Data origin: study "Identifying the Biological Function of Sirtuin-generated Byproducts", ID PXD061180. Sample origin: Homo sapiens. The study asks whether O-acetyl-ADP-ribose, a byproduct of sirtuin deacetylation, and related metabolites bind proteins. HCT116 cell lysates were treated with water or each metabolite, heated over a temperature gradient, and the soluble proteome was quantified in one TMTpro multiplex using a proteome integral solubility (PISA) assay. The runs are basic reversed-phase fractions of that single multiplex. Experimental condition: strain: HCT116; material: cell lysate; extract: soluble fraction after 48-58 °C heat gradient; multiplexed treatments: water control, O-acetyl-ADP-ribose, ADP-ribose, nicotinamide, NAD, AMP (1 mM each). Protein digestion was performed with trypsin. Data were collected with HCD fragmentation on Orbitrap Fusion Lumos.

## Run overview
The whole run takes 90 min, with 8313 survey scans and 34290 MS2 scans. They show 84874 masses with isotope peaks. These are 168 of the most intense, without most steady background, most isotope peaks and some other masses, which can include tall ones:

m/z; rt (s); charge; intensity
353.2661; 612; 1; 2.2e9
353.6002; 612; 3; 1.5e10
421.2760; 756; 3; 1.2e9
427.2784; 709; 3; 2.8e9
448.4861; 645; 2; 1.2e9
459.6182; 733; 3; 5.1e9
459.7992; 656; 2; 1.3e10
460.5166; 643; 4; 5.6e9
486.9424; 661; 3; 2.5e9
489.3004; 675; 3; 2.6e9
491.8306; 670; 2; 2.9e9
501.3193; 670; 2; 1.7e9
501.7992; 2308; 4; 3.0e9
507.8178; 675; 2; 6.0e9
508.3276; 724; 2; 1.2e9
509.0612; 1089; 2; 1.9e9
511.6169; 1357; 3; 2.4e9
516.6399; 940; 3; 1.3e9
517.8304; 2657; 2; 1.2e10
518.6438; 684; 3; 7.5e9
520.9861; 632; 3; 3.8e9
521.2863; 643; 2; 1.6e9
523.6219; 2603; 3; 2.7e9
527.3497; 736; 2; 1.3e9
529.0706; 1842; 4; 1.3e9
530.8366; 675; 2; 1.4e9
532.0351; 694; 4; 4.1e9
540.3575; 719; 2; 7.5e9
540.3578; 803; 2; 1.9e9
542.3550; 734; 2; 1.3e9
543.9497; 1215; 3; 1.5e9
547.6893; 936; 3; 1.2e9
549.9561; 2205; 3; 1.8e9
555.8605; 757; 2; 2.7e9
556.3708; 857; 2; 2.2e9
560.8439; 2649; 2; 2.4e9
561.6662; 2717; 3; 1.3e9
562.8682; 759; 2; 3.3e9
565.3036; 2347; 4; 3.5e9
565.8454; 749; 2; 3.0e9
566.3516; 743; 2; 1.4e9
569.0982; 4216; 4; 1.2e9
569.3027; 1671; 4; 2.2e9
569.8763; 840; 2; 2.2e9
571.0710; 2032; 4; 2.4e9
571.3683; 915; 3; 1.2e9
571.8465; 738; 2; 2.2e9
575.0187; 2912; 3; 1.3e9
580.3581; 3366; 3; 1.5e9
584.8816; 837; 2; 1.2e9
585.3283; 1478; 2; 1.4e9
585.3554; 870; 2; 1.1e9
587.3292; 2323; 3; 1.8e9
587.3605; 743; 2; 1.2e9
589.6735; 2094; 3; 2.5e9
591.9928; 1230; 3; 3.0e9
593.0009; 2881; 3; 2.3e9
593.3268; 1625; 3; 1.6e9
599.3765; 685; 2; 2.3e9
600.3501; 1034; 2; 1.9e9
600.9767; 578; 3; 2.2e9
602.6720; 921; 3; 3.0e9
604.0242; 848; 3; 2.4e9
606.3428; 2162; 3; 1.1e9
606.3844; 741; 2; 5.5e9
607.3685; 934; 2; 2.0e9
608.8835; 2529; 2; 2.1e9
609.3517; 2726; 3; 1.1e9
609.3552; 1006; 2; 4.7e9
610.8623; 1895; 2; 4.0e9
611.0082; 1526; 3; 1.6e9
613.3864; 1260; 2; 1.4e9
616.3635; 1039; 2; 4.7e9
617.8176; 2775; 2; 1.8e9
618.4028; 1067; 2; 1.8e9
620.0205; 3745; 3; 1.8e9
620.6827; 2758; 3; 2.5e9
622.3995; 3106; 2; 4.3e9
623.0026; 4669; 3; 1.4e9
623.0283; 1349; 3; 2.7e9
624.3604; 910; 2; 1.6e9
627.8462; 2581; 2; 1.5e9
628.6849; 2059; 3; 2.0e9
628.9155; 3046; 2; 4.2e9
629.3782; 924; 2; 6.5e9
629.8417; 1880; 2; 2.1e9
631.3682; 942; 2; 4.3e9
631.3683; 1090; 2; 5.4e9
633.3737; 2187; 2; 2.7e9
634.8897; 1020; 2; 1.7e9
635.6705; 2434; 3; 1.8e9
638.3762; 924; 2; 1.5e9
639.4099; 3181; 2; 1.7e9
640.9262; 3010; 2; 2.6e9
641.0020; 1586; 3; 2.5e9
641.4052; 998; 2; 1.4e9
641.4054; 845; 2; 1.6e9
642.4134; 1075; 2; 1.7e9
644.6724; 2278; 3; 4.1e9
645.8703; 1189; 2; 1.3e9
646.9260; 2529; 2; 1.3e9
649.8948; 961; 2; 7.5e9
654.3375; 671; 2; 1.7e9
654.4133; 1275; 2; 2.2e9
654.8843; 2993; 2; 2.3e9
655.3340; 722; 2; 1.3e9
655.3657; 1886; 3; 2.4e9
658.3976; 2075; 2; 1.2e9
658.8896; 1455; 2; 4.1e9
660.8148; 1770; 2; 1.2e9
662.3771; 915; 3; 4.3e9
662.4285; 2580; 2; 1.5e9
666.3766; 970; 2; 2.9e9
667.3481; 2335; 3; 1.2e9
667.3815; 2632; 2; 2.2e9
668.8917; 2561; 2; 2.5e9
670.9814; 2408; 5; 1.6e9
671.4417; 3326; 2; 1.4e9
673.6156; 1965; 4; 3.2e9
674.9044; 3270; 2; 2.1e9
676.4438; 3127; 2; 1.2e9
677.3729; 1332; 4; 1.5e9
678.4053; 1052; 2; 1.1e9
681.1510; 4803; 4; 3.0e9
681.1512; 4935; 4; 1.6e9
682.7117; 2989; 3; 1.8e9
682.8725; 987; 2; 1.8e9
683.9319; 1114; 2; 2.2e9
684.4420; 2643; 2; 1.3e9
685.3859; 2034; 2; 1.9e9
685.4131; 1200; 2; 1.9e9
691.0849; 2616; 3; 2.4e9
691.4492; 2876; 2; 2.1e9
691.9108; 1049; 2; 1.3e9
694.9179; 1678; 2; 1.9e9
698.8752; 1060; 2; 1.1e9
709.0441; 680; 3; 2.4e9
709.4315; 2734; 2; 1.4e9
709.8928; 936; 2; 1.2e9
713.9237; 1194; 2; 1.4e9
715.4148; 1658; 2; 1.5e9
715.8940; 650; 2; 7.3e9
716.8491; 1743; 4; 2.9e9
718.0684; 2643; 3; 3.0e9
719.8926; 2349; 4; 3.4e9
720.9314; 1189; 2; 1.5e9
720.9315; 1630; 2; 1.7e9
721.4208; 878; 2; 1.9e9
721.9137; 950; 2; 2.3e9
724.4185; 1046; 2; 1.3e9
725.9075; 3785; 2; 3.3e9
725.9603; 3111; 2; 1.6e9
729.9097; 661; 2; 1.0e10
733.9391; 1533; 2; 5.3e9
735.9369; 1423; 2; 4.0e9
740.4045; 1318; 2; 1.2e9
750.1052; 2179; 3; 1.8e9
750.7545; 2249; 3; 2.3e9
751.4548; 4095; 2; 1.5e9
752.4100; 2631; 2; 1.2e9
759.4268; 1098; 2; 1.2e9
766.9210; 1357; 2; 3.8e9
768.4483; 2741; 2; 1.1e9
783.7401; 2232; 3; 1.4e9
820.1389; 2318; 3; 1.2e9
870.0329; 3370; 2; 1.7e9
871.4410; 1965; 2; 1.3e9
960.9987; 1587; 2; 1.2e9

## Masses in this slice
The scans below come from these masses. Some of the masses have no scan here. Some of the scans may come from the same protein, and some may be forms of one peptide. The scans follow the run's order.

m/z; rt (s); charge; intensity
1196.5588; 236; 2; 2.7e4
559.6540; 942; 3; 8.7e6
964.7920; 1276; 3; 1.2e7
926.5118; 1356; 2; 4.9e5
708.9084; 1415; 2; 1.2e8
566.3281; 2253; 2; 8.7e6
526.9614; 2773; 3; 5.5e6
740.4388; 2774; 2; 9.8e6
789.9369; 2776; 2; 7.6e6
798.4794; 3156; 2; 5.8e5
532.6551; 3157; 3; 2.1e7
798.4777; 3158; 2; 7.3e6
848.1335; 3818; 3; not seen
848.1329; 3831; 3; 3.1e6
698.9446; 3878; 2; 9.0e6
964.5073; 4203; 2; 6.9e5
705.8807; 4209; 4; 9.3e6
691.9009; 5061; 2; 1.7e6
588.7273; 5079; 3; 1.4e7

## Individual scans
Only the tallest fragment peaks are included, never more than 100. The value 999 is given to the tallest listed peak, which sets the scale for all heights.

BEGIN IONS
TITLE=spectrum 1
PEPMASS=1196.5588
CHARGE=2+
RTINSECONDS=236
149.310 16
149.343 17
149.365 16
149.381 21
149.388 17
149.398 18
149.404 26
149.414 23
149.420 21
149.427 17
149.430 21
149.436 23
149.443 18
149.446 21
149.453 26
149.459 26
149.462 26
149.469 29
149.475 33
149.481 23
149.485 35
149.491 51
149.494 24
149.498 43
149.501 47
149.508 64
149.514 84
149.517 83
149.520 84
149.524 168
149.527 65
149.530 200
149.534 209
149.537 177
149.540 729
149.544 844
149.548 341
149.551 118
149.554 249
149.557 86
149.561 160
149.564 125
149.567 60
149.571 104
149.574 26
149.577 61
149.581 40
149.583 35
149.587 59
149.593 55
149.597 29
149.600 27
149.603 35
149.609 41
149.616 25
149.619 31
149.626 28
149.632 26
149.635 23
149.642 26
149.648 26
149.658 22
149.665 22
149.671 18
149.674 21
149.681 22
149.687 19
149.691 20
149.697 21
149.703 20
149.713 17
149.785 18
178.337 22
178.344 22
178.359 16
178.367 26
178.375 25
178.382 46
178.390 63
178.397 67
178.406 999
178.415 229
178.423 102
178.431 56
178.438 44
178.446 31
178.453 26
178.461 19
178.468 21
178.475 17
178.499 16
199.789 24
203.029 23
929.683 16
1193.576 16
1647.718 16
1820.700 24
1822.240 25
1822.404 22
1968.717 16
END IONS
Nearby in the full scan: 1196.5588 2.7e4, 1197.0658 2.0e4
Best hit: not identified

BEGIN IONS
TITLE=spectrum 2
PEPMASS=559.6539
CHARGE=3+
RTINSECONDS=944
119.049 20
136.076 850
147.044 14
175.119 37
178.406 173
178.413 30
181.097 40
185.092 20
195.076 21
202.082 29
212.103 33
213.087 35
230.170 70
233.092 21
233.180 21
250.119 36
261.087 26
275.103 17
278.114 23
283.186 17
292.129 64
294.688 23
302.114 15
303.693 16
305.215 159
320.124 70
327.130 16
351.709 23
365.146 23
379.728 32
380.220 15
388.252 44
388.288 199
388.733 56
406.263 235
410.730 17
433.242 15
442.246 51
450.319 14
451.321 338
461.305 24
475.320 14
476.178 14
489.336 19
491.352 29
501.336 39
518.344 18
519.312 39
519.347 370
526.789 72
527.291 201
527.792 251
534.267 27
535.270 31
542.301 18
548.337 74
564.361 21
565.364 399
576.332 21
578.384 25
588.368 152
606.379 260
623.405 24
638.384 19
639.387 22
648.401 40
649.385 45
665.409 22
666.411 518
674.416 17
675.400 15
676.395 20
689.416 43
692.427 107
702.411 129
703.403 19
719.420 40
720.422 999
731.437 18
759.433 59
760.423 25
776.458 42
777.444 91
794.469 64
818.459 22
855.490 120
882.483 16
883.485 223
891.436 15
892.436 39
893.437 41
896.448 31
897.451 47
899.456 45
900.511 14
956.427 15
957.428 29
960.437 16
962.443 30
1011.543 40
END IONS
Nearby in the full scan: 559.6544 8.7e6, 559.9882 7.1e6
Best hit: [+304.2071]-TLSNYQTNK[+304.2071]
Estimated probability: 99%
From: Cystatin-B (CSTB, P04080)
Ions assigned:
* 136.076 = immonium Y
* 202.082 = internal-SN
* 250.119 = internal-NY-CO
* 278.114 = internal-NY
* 283.186 = y2++
* 292.129 = internal-YQ
* 305.215 = intact tag
* 365.146 = internal-SNY
* 388.733 = y4-H2O++
* 406.263 = b1+
* 451.321 = y1+
* 491.352 = a2+
* 501.336 = b2-H2O+
* 519.347 = b2+
* 527.291 = y6-H2O++
* 527.792 = y6-H2O++ isotope
* 548.337 = y2-NH3+
* 565.364 = y2+
* 578.384 = a3+
* 588.368 = b3-H2O+
* 606.379 = b3+
* 648.401 = y3-H2O+
* 649.385 = y3-NH3+
* 666.411 = y3+
* 692.427 = a4+
* 702.411 = b4-H2O+
* 720.422 = b4+
* 776.458 = y4-H2O+
* 777.444 = y4-NH3+
* 794.469 = y4+
* 855.490 = a5+
* 883.485 = b5+
* 1011.543 = b6+

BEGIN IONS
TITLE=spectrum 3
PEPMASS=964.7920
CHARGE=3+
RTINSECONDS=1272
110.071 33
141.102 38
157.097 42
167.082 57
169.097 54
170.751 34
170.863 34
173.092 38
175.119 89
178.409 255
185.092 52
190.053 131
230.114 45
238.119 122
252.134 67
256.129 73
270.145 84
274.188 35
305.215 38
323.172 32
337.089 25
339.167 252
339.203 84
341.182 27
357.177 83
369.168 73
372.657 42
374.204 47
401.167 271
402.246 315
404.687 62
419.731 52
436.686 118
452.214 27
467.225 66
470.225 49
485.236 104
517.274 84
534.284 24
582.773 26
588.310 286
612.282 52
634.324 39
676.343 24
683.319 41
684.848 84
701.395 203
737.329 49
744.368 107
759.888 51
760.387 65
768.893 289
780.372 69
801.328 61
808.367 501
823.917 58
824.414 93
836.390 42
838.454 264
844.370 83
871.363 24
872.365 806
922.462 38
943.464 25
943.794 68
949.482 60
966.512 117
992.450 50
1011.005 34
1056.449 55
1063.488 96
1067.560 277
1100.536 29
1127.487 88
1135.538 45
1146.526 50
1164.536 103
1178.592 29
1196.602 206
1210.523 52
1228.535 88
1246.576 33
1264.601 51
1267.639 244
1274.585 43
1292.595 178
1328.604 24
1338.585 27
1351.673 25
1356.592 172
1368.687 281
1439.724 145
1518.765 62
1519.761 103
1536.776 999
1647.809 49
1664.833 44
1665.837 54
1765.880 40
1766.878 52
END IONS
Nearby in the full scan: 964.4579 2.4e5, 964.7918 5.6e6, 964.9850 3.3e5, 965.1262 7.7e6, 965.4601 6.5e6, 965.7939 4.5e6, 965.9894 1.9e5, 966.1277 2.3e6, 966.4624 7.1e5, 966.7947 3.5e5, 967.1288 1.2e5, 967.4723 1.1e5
Best hit: none found

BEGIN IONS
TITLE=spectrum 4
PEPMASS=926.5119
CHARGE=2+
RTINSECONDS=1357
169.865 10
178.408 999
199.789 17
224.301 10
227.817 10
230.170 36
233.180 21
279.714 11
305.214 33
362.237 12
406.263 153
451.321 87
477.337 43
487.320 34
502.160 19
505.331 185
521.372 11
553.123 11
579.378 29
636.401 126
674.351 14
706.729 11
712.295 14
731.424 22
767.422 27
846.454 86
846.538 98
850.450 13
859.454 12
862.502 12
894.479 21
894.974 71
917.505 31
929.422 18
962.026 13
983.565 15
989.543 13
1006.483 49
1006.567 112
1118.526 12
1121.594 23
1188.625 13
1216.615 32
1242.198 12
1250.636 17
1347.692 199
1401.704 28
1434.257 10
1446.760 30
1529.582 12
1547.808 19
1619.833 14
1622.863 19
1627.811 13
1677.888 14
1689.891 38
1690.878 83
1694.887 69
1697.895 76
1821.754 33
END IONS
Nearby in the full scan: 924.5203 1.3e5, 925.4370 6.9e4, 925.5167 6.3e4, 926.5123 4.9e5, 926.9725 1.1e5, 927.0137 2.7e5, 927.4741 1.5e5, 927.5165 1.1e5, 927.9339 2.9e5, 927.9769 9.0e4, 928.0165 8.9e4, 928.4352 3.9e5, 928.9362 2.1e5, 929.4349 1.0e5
Best hit: [+304.2071]-TVPEDC[+57.0215]PIGQK[+304.2071]
Estimated probability: 99%
From: AMP deaminase 3 (AMPD3, Q01432)
Ions assigned:
* 305.214 = intact tag
* 406.263 = b1+
* 451.321 = y1+
* 477.337 = a2+
* 487.320 = b2-H2O+
* 502.160 = internal-PEDC[+57.0215]
* 505.331 = b2+
* 579.378 = y2+
* 636.401 = y3+
* 674.351 = y9++
* 712.295 = internal-PEDC[+57.0215]PI
* 731.424 = b4+
* 846.454 = b5+
* 846.538 = y5+
* 917.505 = prec-H2O++
* 989.543 = y6-NH3+
* 1006.483 = b6+
* 1006.567 = y6+
* 1121.594 = y7+
* 1188.625 = a8+
* 1216.615 = b8+
* 1250.636 = y8+
* 1347.692 = y9+
* 1401.704 = b10+
* 1446.760 = y10+

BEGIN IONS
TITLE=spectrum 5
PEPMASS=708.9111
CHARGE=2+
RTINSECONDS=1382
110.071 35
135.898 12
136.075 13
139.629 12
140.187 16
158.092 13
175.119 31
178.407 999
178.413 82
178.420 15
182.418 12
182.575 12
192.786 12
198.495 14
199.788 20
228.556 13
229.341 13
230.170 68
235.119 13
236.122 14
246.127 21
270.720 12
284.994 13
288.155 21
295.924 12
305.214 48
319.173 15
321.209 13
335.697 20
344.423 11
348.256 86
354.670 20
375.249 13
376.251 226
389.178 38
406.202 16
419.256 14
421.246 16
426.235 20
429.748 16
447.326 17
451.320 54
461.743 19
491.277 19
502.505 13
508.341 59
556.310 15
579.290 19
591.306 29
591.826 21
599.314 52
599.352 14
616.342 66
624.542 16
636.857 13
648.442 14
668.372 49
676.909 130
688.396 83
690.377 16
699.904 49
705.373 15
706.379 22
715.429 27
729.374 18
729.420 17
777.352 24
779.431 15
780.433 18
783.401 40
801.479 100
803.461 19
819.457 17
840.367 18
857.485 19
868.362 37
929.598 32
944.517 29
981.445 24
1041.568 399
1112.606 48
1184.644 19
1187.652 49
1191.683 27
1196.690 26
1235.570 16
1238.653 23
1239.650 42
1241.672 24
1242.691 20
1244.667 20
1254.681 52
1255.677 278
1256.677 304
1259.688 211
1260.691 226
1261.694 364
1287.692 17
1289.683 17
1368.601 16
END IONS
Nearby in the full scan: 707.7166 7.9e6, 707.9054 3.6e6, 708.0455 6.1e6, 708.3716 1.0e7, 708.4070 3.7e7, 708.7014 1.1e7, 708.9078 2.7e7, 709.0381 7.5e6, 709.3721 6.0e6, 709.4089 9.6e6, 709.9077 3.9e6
Best hit: [+304.2071]-APSQLPLSGSR
Estimated probability: 99%
From: Kinesin-like protein KIFC1 (KIFC1, Q9BW19)
Ions assigned:
* 158.092 = y1-NH3+
* 175.119 = y1+
* 305.214 = intact tag
* 319.173 = y3+
* 348.256 = a1+
* 376.251 = b1+
* 389.178 = y4-NH3+
* 406.202 = y4+
* 426.235 = internal-PSQL
* 599.314 = y6-NH3+
* 616.342 = y6+
* 688.396 = b4+
* 699.904 = prec-H2O++
* 729.420 = y7+
* 801.479 = b5+
* 857.485 = y8+
* 944.517 = y9+
* 1041.568 = y10+
* 1242.691 = b10+

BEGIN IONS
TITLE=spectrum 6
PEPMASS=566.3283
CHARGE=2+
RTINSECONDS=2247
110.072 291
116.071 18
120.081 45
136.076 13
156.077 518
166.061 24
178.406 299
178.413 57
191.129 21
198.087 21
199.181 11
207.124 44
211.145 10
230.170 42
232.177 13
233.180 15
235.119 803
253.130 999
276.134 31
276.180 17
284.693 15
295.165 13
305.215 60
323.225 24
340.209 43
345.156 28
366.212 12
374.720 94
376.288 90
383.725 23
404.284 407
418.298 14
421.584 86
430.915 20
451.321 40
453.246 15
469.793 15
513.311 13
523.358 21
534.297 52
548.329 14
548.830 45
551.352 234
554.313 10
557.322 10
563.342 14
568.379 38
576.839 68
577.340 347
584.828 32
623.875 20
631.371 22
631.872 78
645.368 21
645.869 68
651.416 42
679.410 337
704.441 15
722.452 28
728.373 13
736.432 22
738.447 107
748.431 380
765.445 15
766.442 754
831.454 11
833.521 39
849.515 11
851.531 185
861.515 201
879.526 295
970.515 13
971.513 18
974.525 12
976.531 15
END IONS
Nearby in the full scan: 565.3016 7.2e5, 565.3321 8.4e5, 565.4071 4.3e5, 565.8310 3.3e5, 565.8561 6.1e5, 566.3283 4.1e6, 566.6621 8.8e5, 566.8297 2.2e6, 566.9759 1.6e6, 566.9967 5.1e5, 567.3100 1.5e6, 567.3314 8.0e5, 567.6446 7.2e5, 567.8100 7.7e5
Best hit: [+304.2071]-VFQSLPH
Estimated probability: 99%
From: Cystatin-B (CSTB, P04080)
Ions assigned:
* 110.072 = immonium H
* 120.081 = immonium F
* 156.077 = y1+
* 211.145 = internal-LP
* 235.119 = y2-H2O+
* 253.130 = y2+
* 276.134 = internal-FQ
* 305.215 = intact tag
* 366.212 = y3+
* 376.288 = a1+
* 404.284 = b1+
* 453.246 = y4+
* 523.358 = a2+
* 551.352 = b2+
* 557.322 = prec-H2O++
* 651.416 = a3+
* 679.410 = b3+
* 728.373 = y6+
* 738.447 = a4+
* 748.431 = b4-H2O+
* 766.442 = b4+
* 851.531 = a5+
* 861.515 = b5-H2O+
* 879.526 = b5+

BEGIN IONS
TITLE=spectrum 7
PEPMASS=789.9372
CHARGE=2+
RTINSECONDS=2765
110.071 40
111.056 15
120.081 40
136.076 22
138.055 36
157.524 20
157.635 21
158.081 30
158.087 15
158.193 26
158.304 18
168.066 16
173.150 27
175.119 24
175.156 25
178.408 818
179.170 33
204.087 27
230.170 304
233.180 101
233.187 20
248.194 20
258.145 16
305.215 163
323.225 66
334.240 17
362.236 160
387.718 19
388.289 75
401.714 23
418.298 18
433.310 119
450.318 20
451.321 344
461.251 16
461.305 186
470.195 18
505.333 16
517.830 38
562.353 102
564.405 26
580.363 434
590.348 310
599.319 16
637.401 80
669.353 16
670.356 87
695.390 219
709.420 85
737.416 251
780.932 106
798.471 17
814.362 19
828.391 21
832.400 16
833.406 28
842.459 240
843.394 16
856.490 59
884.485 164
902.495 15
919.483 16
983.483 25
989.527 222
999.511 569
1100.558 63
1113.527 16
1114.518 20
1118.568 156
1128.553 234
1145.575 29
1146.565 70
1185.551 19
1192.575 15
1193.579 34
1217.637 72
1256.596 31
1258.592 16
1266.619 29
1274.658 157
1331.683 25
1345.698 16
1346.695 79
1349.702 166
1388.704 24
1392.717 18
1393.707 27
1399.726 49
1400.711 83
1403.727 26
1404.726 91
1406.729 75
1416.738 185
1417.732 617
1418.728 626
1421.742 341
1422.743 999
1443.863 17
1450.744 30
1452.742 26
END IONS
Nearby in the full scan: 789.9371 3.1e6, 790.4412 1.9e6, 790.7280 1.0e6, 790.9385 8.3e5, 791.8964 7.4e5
Best hit: [+304.2071]-GVEFFDEK[+304.2071]
Estimated probability: 99%
From: Serine/threonine-protein phosphatase 2A 65 kDa regulatory subunit A alpha isoform (PPP2R1A, P30153) (or a close relative)
Ions assigned:
* 120.081 = immonium F
* 305.215 = intact tag
* 334.240 = a1+
* 362.236 = b1+
* 433.310 = a2+
* 451.321 = y1+
* 461.305 = b2+
* 562.353 = a3+
* 580.363 = y2+
* 590.348 = b3+
* 695.390 = y3+
* 709.420 = a4+
* 737.416 = b4+
* 780.932 = prec-H2O++
* 842.459 = y4+
* 856.490 = a5+
* 884.485 = b5+
* 989.527 = y5+
* 999.511 = b6+
* 1100.558 = y6-H2O+
* 1118.568 = y6+
* 1128.553 = b7+
* 1217.637 = y7+

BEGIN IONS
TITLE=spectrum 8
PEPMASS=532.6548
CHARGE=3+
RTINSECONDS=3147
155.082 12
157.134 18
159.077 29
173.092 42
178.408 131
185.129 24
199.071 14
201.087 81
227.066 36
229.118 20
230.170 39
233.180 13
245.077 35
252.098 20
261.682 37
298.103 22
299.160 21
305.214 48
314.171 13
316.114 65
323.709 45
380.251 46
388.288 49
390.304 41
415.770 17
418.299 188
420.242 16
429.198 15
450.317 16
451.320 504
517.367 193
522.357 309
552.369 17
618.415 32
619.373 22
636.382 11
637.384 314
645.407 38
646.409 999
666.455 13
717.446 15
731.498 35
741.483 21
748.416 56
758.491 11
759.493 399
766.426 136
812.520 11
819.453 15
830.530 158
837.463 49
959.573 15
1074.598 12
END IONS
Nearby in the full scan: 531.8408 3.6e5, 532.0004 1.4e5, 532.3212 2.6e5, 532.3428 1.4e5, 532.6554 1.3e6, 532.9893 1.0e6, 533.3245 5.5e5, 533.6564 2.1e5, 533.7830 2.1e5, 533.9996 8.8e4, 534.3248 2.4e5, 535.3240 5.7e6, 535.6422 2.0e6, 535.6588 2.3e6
Best hit: [+304.2071]-IVELAEDAK[+304.2071]
Estimated probability: 99%
From: Serine/threonine-protein phosphatase 2A 65 kDa regulatory subunit A alpha isoform (PPP2R1A, P30153) (or a close relative)
Ions assigned:
* 157.134 = internal-LA-CO
* 173.092 = internal-AE-CO
* 185.129 = internal-LA
* 201.087 = internal-AE
* 227.066 = internal-ED-H2O
* 229.118 = internal-VE
* 245.077 = internal-ED
* 261.682 = y2++
* 298.103 = internal-AED-H2O
* 305.214 = intact tag
* 314.171 = internal-ELA
* 316.114 = internal-AED
* 390.304 = a1+
* 418.299 = b1+
* 429.198 = internal-LAED
* 451.320 = y1+
* 517.367 = b2+
* 522.357 = y2+
* 618.415 = a3+
* 619.373 = y3-H2O+
* 637.384 = y3+
* 646.409 = b3+
* 731.498 = a4+
* 741.483 = b4-H2O+
* 748.416 = y4-H2O+
* 759.493 = b4+
* 766.426 = y4+
* 812.520 = b5-H2O+
* 819.453 = y5-H2O+
* 830.530 = b5+
* 837.463 = y5+
* 959.573 = b6+
* 1074.598 = b7+

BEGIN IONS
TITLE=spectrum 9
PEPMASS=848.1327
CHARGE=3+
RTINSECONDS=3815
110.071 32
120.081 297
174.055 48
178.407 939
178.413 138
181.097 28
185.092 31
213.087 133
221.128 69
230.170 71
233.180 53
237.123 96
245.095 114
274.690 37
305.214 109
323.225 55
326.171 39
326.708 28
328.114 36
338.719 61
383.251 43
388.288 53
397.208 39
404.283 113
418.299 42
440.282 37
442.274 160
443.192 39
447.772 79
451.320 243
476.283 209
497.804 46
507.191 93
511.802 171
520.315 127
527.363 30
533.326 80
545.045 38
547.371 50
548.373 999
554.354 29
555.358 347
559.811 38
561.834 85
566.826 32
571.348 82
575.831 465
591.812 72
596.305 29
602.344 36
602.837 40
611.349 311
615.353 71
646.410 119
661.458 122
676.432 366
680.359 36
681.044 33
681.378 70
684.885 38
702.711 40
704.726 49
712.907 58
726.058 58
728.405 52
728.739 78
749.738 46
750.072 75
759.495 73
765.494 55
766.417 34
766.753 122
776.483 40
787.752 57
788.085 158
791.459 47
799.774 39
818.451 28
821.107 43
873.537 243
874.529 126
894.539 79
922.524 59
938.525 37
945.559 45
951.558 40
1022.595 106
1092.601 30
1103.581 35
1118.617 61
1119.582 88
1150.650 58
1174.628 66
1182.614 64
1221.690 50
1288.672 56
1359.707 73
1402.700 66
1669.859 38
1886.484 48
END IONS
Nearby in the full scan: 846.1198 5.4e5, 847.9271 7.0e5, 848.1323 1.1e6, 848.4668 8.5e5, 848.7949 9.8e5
Best hit: [+304.2071]-HLPLEGAQAFADDPDIPK[+304.2071]
Estimated probability: 99%
From: Uridine diphosphate glucose pyrophosphatase NUDT14 (NUDT14, O95848)
Ions assigned:
* 110.071 = immonium H
* 120.081 = immonium F
* 185.092 = internal-DP-CO
* 213.087 = internal-DP
* 274.690 = y2++
* 305.214 = intact tag
* 326.171 = internal-PDI
* 326.708 = b3++
* 328.114 = internal-DDP
* 383.251 = b4++
* 397.208 = internal-PLEG
* 442.274 = b1+
* 447.772 = b5++
* 451.320 = y1+
* 476.283 = b6++
* 511.802 = b7++
* 527.363 = a2+
* 548.373 = y2+
* 555.358 = b2+
* 566.826 = b8-H2O++
* 575.831 = b8++
* 596.305 = internal-PLEGAQ
* 602.344 = b9-H2O++
* 602.837 = b9-NH3++
* 611.349 = b9++
* 661.458 = y3+
* 684.885 = b10++
* 765.494 = b4+
* 776.483 = y4+
* 873.537 = y5+
* 894.539 = b5+
* 951.558 = b6+
* 1022.595 = b7+
* 1103.581 = y7+
* 1150.650 = b8+
* 1174.628 = y8+
* 1221.690 = b9+
* 1669.859 = b13+

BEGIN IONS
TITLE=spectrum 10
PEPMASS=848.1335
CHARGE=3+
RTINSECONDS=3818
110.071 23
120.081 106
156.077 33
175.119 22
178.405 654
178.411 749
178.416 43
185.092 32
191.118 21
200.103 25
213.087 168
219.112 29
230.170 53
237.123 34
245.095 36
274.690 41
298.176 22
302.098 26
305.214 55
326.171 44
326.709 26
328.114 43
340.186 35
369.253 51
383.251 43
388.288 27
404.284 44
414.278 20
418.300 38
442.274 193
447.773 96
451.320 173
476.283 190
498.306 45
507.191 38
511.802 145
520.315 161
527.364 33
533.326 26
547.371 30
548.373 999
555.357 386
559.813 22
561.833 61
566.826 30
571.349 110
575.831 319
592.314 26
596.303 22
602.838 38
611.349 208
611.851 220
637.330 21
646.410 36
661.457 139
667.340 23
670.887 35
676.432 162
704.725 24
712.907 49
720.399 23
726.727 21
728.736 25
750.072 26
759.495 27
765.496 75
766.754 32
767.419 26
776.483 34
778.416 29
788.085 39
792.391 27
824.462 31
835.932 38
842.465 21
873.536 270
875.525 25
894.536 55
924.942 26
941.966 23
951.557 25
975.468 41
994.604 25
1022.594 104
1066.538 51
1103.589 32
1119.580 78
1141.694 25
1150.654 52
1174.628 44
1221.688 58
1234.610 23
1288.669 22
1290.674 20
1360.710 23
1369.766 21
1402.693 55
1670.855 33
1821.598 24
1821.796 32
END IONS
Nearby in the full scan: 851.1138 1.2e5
The same precursor as scan 9 and at about the same time. The peaks in common include that scan's y1+, y2+, y2++, y3+, y4+, y5+, y7+ and y8+.
Best hit: [+304.2071]-HLPLEGAQAFADDPDIPK[+304.2071]
Estimated probability: 99%
From: Uridine diphosphate glucose pyrophosphatase NUDT14 (NUDT14, O95848)
Ions assigned:
* 110.071 = immonium H
* 120.081 = immonium F
* 185.092 = internal-DP-CO
* 191.118 = internal-AF-CO
* 200.103 = internal-AQ
* 213.087 = internal-DP
* 219.112 = internal-AF
* 274.690 = y2++
* 302.098 = internal-ADD
* 305.214 = intact tag
* 326.171 = internal-PDI
* 326.709 = b3++
* 328.114 = internal-DDP
* 340.186 = internal-PLE
* 383.251 = b4++
* 414.278 = a1+
* 442.274 = b1+
* 447.773 = b5++
* 451.320 = y1+
* 476.283 = b6++
* 511.802 = b7++
* 527.364 = a2+
* 548.373 = y2+
* 555.357 = b2+
* 566.826 = b8-H2O++
* 575.831 = b8++
* 596.303 = internal-PLEGAQ
* 602.838 = b9-NH3++
* 611.349 = b9++
* 611.851 = b9++ isotope
* 661.457 = y3+
* 720.399 = b11++
* 765.496 = b4+
* 776.483 = y4+
* 873.536 = y5+
* 894.536 = b5+
* 951.557 = b6+
* 994.604 = a7+
* 1022.594 = b7+
* 1103.589 = y7+
* 1150.654 = b8+
* 1174.628 = y8+
* 1221.688 = b9+

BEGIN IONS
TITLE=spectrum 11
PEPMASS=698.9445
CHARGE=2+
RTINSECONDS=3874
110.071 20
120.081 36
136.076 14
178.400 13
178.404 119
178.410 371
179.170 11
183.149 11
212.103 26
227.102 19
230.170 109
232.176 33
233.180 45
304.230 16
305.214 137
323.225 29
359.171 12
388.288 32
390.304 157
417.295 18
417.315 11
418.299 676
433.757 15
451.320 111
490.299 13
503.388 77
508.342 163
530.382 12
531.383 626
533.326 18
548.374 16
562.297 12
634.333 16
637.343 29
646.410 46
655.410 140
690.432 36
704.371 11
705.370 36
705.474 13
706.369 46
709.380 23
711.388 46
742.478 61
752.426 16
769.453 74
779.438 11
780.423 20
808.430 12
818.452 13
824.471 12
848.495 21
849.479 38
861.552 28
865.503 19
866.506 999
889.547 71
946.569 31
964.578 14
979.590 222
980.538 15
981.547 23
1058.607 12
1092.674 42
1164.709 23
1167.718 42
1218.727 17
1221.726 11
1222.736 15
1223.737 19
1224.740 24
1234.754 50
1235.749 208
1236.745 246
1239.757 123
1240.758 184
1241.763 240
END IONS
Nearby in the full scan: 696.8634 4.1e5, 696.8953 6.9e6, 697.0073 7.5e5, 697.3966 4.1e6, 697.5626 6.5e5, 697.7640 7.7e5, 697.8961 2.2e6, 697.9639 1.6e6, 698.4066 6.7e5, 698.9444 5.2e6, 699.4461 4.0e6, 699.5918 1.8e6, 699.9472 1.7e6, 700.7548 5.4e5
Best hit: [+304.2071]-LLPNFGK[+304.2071]
Estimated probability: 99%
From: AMP deaminase 3 (AMPD3, Q01432)
Ions assigned:
* 120.081 = immonium F
* 212.103 = internal-PN
* 305.214 = intact tag
* 359.171 = internal-PNF
* 390.304 = a1+
* 418.299 = b1+
* 433.757 = y5++
* 451.320 = y1+
* 490.299 = y6++
* 503.388 = a2+
* 508.342 = y2+
* 531.383 = b2+
* 655.410 = y3+
* 690.432 = prec-NH3++
* 742.478 = b4+
* 752.426 = y4-NH3+
* 769.453 = y4+
* 849.479 = y5-NH3+
* 861.552 = a5+
* 866.506 = y5+
* 889.547 = b5+
* 946.569 = b6+
* 979.590 = y6+

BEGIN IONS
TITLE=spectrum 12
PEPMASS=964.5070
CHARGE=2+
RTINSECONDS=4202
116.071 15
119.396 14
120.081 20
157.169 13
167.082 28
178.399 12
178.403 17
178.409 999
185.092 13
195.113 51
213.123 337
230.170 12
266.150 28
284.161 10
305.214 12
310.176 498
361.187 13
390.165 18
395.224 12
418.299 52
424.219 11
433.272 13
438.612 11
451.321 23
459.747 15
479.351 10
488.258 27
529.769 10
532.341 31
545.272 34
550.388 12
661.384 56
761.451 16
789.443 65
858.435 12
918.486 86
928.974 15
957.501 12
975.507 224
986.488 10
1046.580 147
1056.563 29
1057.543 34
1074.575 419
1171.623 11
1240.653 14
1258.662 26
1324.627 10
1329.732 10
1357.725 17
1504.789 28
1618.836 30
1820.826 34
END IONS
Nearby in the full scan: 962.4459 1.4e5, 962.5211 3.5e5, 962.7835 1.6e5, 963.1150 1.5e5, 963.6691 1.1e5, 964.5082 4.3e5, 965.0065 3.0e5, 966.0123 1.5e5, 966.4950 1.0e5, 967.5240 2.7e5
Best hit: [+304.2071]-LNEQEGVPSVFNPPP
Estimated probability: 99%
From: FAS-associated factor 2 (FAF2, Q96CS3)
Ions assigned:
* 116.071 = y1+
* 120.081 = immonium F
* 167.082 = internal-PS-H2O
* 185.092 = internal-PS
* 195.113 = y2-H2O+
* 213.123 = y2+
* 266.150 = internal-VPS-H2O
* 284.161 = internal-VPS
* 305.214 = intact tag
* 310.176 = y3+
* 361.187 = internal-VFN
* 418.299 = b1+
* 424.219 = y4+
* 532.341 = b2+
* 545.272 = internal-PSVFN
* 661.384 = b3+
* 761.451 = a4+
* 789.443 = b4+
* 918.486 = b5+
* 957.501 = b6-H2O+
* 975.507 = b6+
* 1046.580 = a7+
* 1056.563 = b7-H2O+
* 1057.543 = b7-NH3+
* 1074.575 = b7+
* 1171.623 = b8+
* 1240.653 = b9-H2O+
* 1258.662 = b9+
* 1329.732 = a10+
* 1357.725 = b10+
* 1504.789 = b11+
* 1618.836 = b12+

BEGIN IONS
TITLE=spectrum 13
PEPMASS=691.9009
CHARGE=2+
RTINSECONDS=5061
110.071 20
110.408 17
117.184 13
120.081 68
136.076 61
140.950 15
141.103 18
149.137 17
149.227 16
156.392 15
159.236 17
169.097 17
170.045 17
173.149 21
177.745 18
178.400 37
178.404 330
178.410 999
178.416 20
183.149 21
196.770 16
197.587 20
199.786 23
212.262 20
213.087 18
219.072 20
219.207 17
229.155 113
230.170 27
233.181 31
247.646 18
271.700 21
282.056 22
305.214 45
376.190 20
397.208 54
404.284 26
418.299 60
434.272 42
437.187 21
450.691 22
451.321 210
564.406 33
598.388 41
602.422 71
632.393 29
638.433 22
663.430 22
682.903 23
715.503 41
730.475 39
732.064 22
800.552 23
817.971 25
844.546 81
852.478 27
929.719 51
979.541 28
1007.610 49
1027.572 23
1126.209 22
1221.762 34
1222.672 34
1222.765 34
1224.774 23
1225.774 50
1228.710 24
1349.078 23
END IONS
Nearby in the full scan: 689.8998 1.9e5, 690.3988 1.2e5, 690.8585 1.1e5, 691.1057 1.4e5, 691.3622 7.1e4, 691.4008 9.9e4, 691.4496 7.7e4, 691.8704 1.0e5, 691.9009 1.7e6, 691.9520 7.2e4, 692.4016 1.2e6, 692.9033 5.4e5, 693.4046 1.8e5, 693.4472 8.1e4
Best hit: [+304.2071]-LAIIEYM[+15.9949]PL
Estimated probability: 75%
From: Serine/threonine-protein phosphatase 2A 65 kDa regulatory subunit A alpha isoform (PPP2R1A, P30153) (or a close relative), if the peptide is right
Ions assigned:
* 136.076 = immonium Y
* 229.155 = y2+
* 305.214 = intact tag
* 376.190 = y3+
* 418.299 = b1+
* 602.422 = b3+
* 715.503 = b4+
* 844.546 = b5+
* 1007.610 = b6+

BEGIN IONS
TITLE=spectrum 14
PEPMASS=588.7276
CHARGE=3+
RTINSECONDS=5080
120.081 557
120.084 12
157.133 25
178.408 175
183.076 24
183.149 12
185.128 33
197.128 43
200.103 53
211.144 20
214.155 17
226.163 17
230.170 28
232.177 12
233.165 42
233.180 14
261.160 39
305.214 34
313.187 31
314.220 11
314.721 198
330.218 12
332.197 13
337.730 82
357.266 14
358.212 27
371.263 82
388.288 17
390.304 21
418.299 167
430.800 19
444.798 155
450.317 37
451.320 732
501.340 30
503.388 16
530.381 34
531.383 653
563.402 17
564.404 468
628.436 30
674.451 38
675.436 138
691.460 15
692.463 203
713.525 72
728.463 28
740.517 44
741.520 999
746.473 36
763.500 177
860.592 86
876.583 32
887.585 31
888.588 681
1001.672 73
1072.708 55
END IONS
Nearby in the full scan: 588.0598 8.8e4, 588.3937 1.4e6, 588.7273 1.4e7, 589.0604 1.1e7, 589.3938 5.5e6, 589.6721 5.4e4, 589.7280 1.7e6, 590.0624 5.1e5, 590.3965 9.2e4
Best hit: [+304.2071]-LLPLFLAQLK[+304.2071]
Estimated probability: 99%
From: Serine/threonine-protein phosphatase 2A 65 kDa regulatory subunit A alpha isoform (PPP2R1A, P30153) (or a close relative)
Ions assigned:
* 120.081 = immonium F
* 157.133 = internal-LA-CO
* 183.149 = internal-LP-CO
* 185.128 = internal-LA
* 200.103 = internal-AQ
* 211.144 = internal-LP
* 226.163 = y1++
* 233.165 = internal-LF-CO
* 261.160 = internal-LF
* 305.214 = intact tag
* 313.187 = internal-LAQ
* 332.197 = internal-FLA
* 358.212 = internal-PLF
* 390.304 = a1+
* 418.299 = b1+
* 451.320 = y1+
* 503.388 = a2+
* 531.383 = b2+
* 564.404 = y2+
* 628.436 = b3+
* 674.451 = y3-H2O+
* 675.436 = y3-NH3+
* 692.463 = y3+
* 713.525 = a4+
* 741.520 = b4+
* 746.473 = y4-NH3+
* 763.500 = y4+
* 860.592 = a5+
* 876.583 = y5+
* 888.588 = b5+
* 1001.672 = b6+
* 1072.708 = b7+

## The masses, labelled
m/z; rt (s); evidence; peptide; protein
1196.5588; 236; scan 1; unknown; -
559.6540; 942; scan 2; [+304.2071]-TLSNYQTNK[+304.2071]; CSTB
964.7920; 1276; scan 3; unknown; -
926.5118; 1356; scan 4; [+304.2071]-TVPEDC[+57.0215]PIGQK[+304.2071]; AMPD3
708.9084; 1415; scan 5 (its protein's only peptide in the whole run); [+304.2071]-APSQLPLSGSR; KIFC1 (rests on one peptide)
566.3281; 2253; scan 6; [+304.2071]-VFQSLPH; CSTB
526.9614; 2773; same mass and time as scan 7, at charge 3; [+304.2071]-GVEFFDEK[+304.2071]; PPP2R1A (or a close relative)
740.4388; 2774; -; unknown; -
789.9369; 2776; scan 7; [+304.2071]-GVEFFDEK[+304.2071]; PPP2R1A (or a close relative)
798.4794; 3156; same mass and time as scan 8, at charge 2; [+304.2071]-IVELAEDAK[+304.2071]; PPP2R1A (or a close relative)
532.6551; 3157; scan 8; [+304.2071]-IVELAEDAK[+304.2071]; PPP2R1A (or a close relative)
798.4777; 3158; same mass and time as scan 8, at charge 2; [+304.2071]-IVELAEDAK[+304.2071]; PPP2R1A (or a close relative)
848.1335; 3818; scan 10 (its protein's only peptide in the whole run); [+304.2071]-HLPLEGAQAFADDPDIPK[+304.2071]; NUDT14 (rests on one peptide)
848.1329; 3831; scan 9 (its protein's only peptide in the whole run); [+304.2071]-HLPLEGAQAFADDPDIPK[+304.2071]; NUDT14 (rests on one peptide)
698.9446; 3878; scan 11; [+304.2071]-LLPNFGK[+304.2071]; AMPD3
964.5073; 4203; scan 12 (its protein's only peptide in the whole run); [+304.2071]-LNEQEGVPSVFNPPP; FAF2 (rests on one peptide)
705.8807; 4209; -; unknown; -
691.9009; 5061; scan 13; [+304.2071]-LAIIEYM[+15.9949]PL (uncertain); PPP2R1A (or a close relative), if the peptide is right
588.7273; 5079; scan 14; [+304.2071]-LLPLFLAQLK[+304.2071]; PPP2R1A (or a close relative)

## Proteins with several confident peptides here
- Scans 2 and 6: 2 peptides of Cystatin-B (CSTB, P04080). These scans cover residues 69-75 and 81-89 of its 98 residues.
- Scans 4 and 11: 2 peptides of AMP deaminase 3 (AMPD3, Q01432). These scans cover residues 42-52 and 485-491 of its 767 residues.
- Scans 7, 8 and 14: 3 peptides of Serine/threonine-protein phosphatase 2A 65 kDa regulatory subunit A alpha isoform (PPP2R1A, P30153). These scans cover residues 365-374, 408-416 and 435-442 of its 589 residues. Each could also come from a close relative. Scan 13 may belong here too.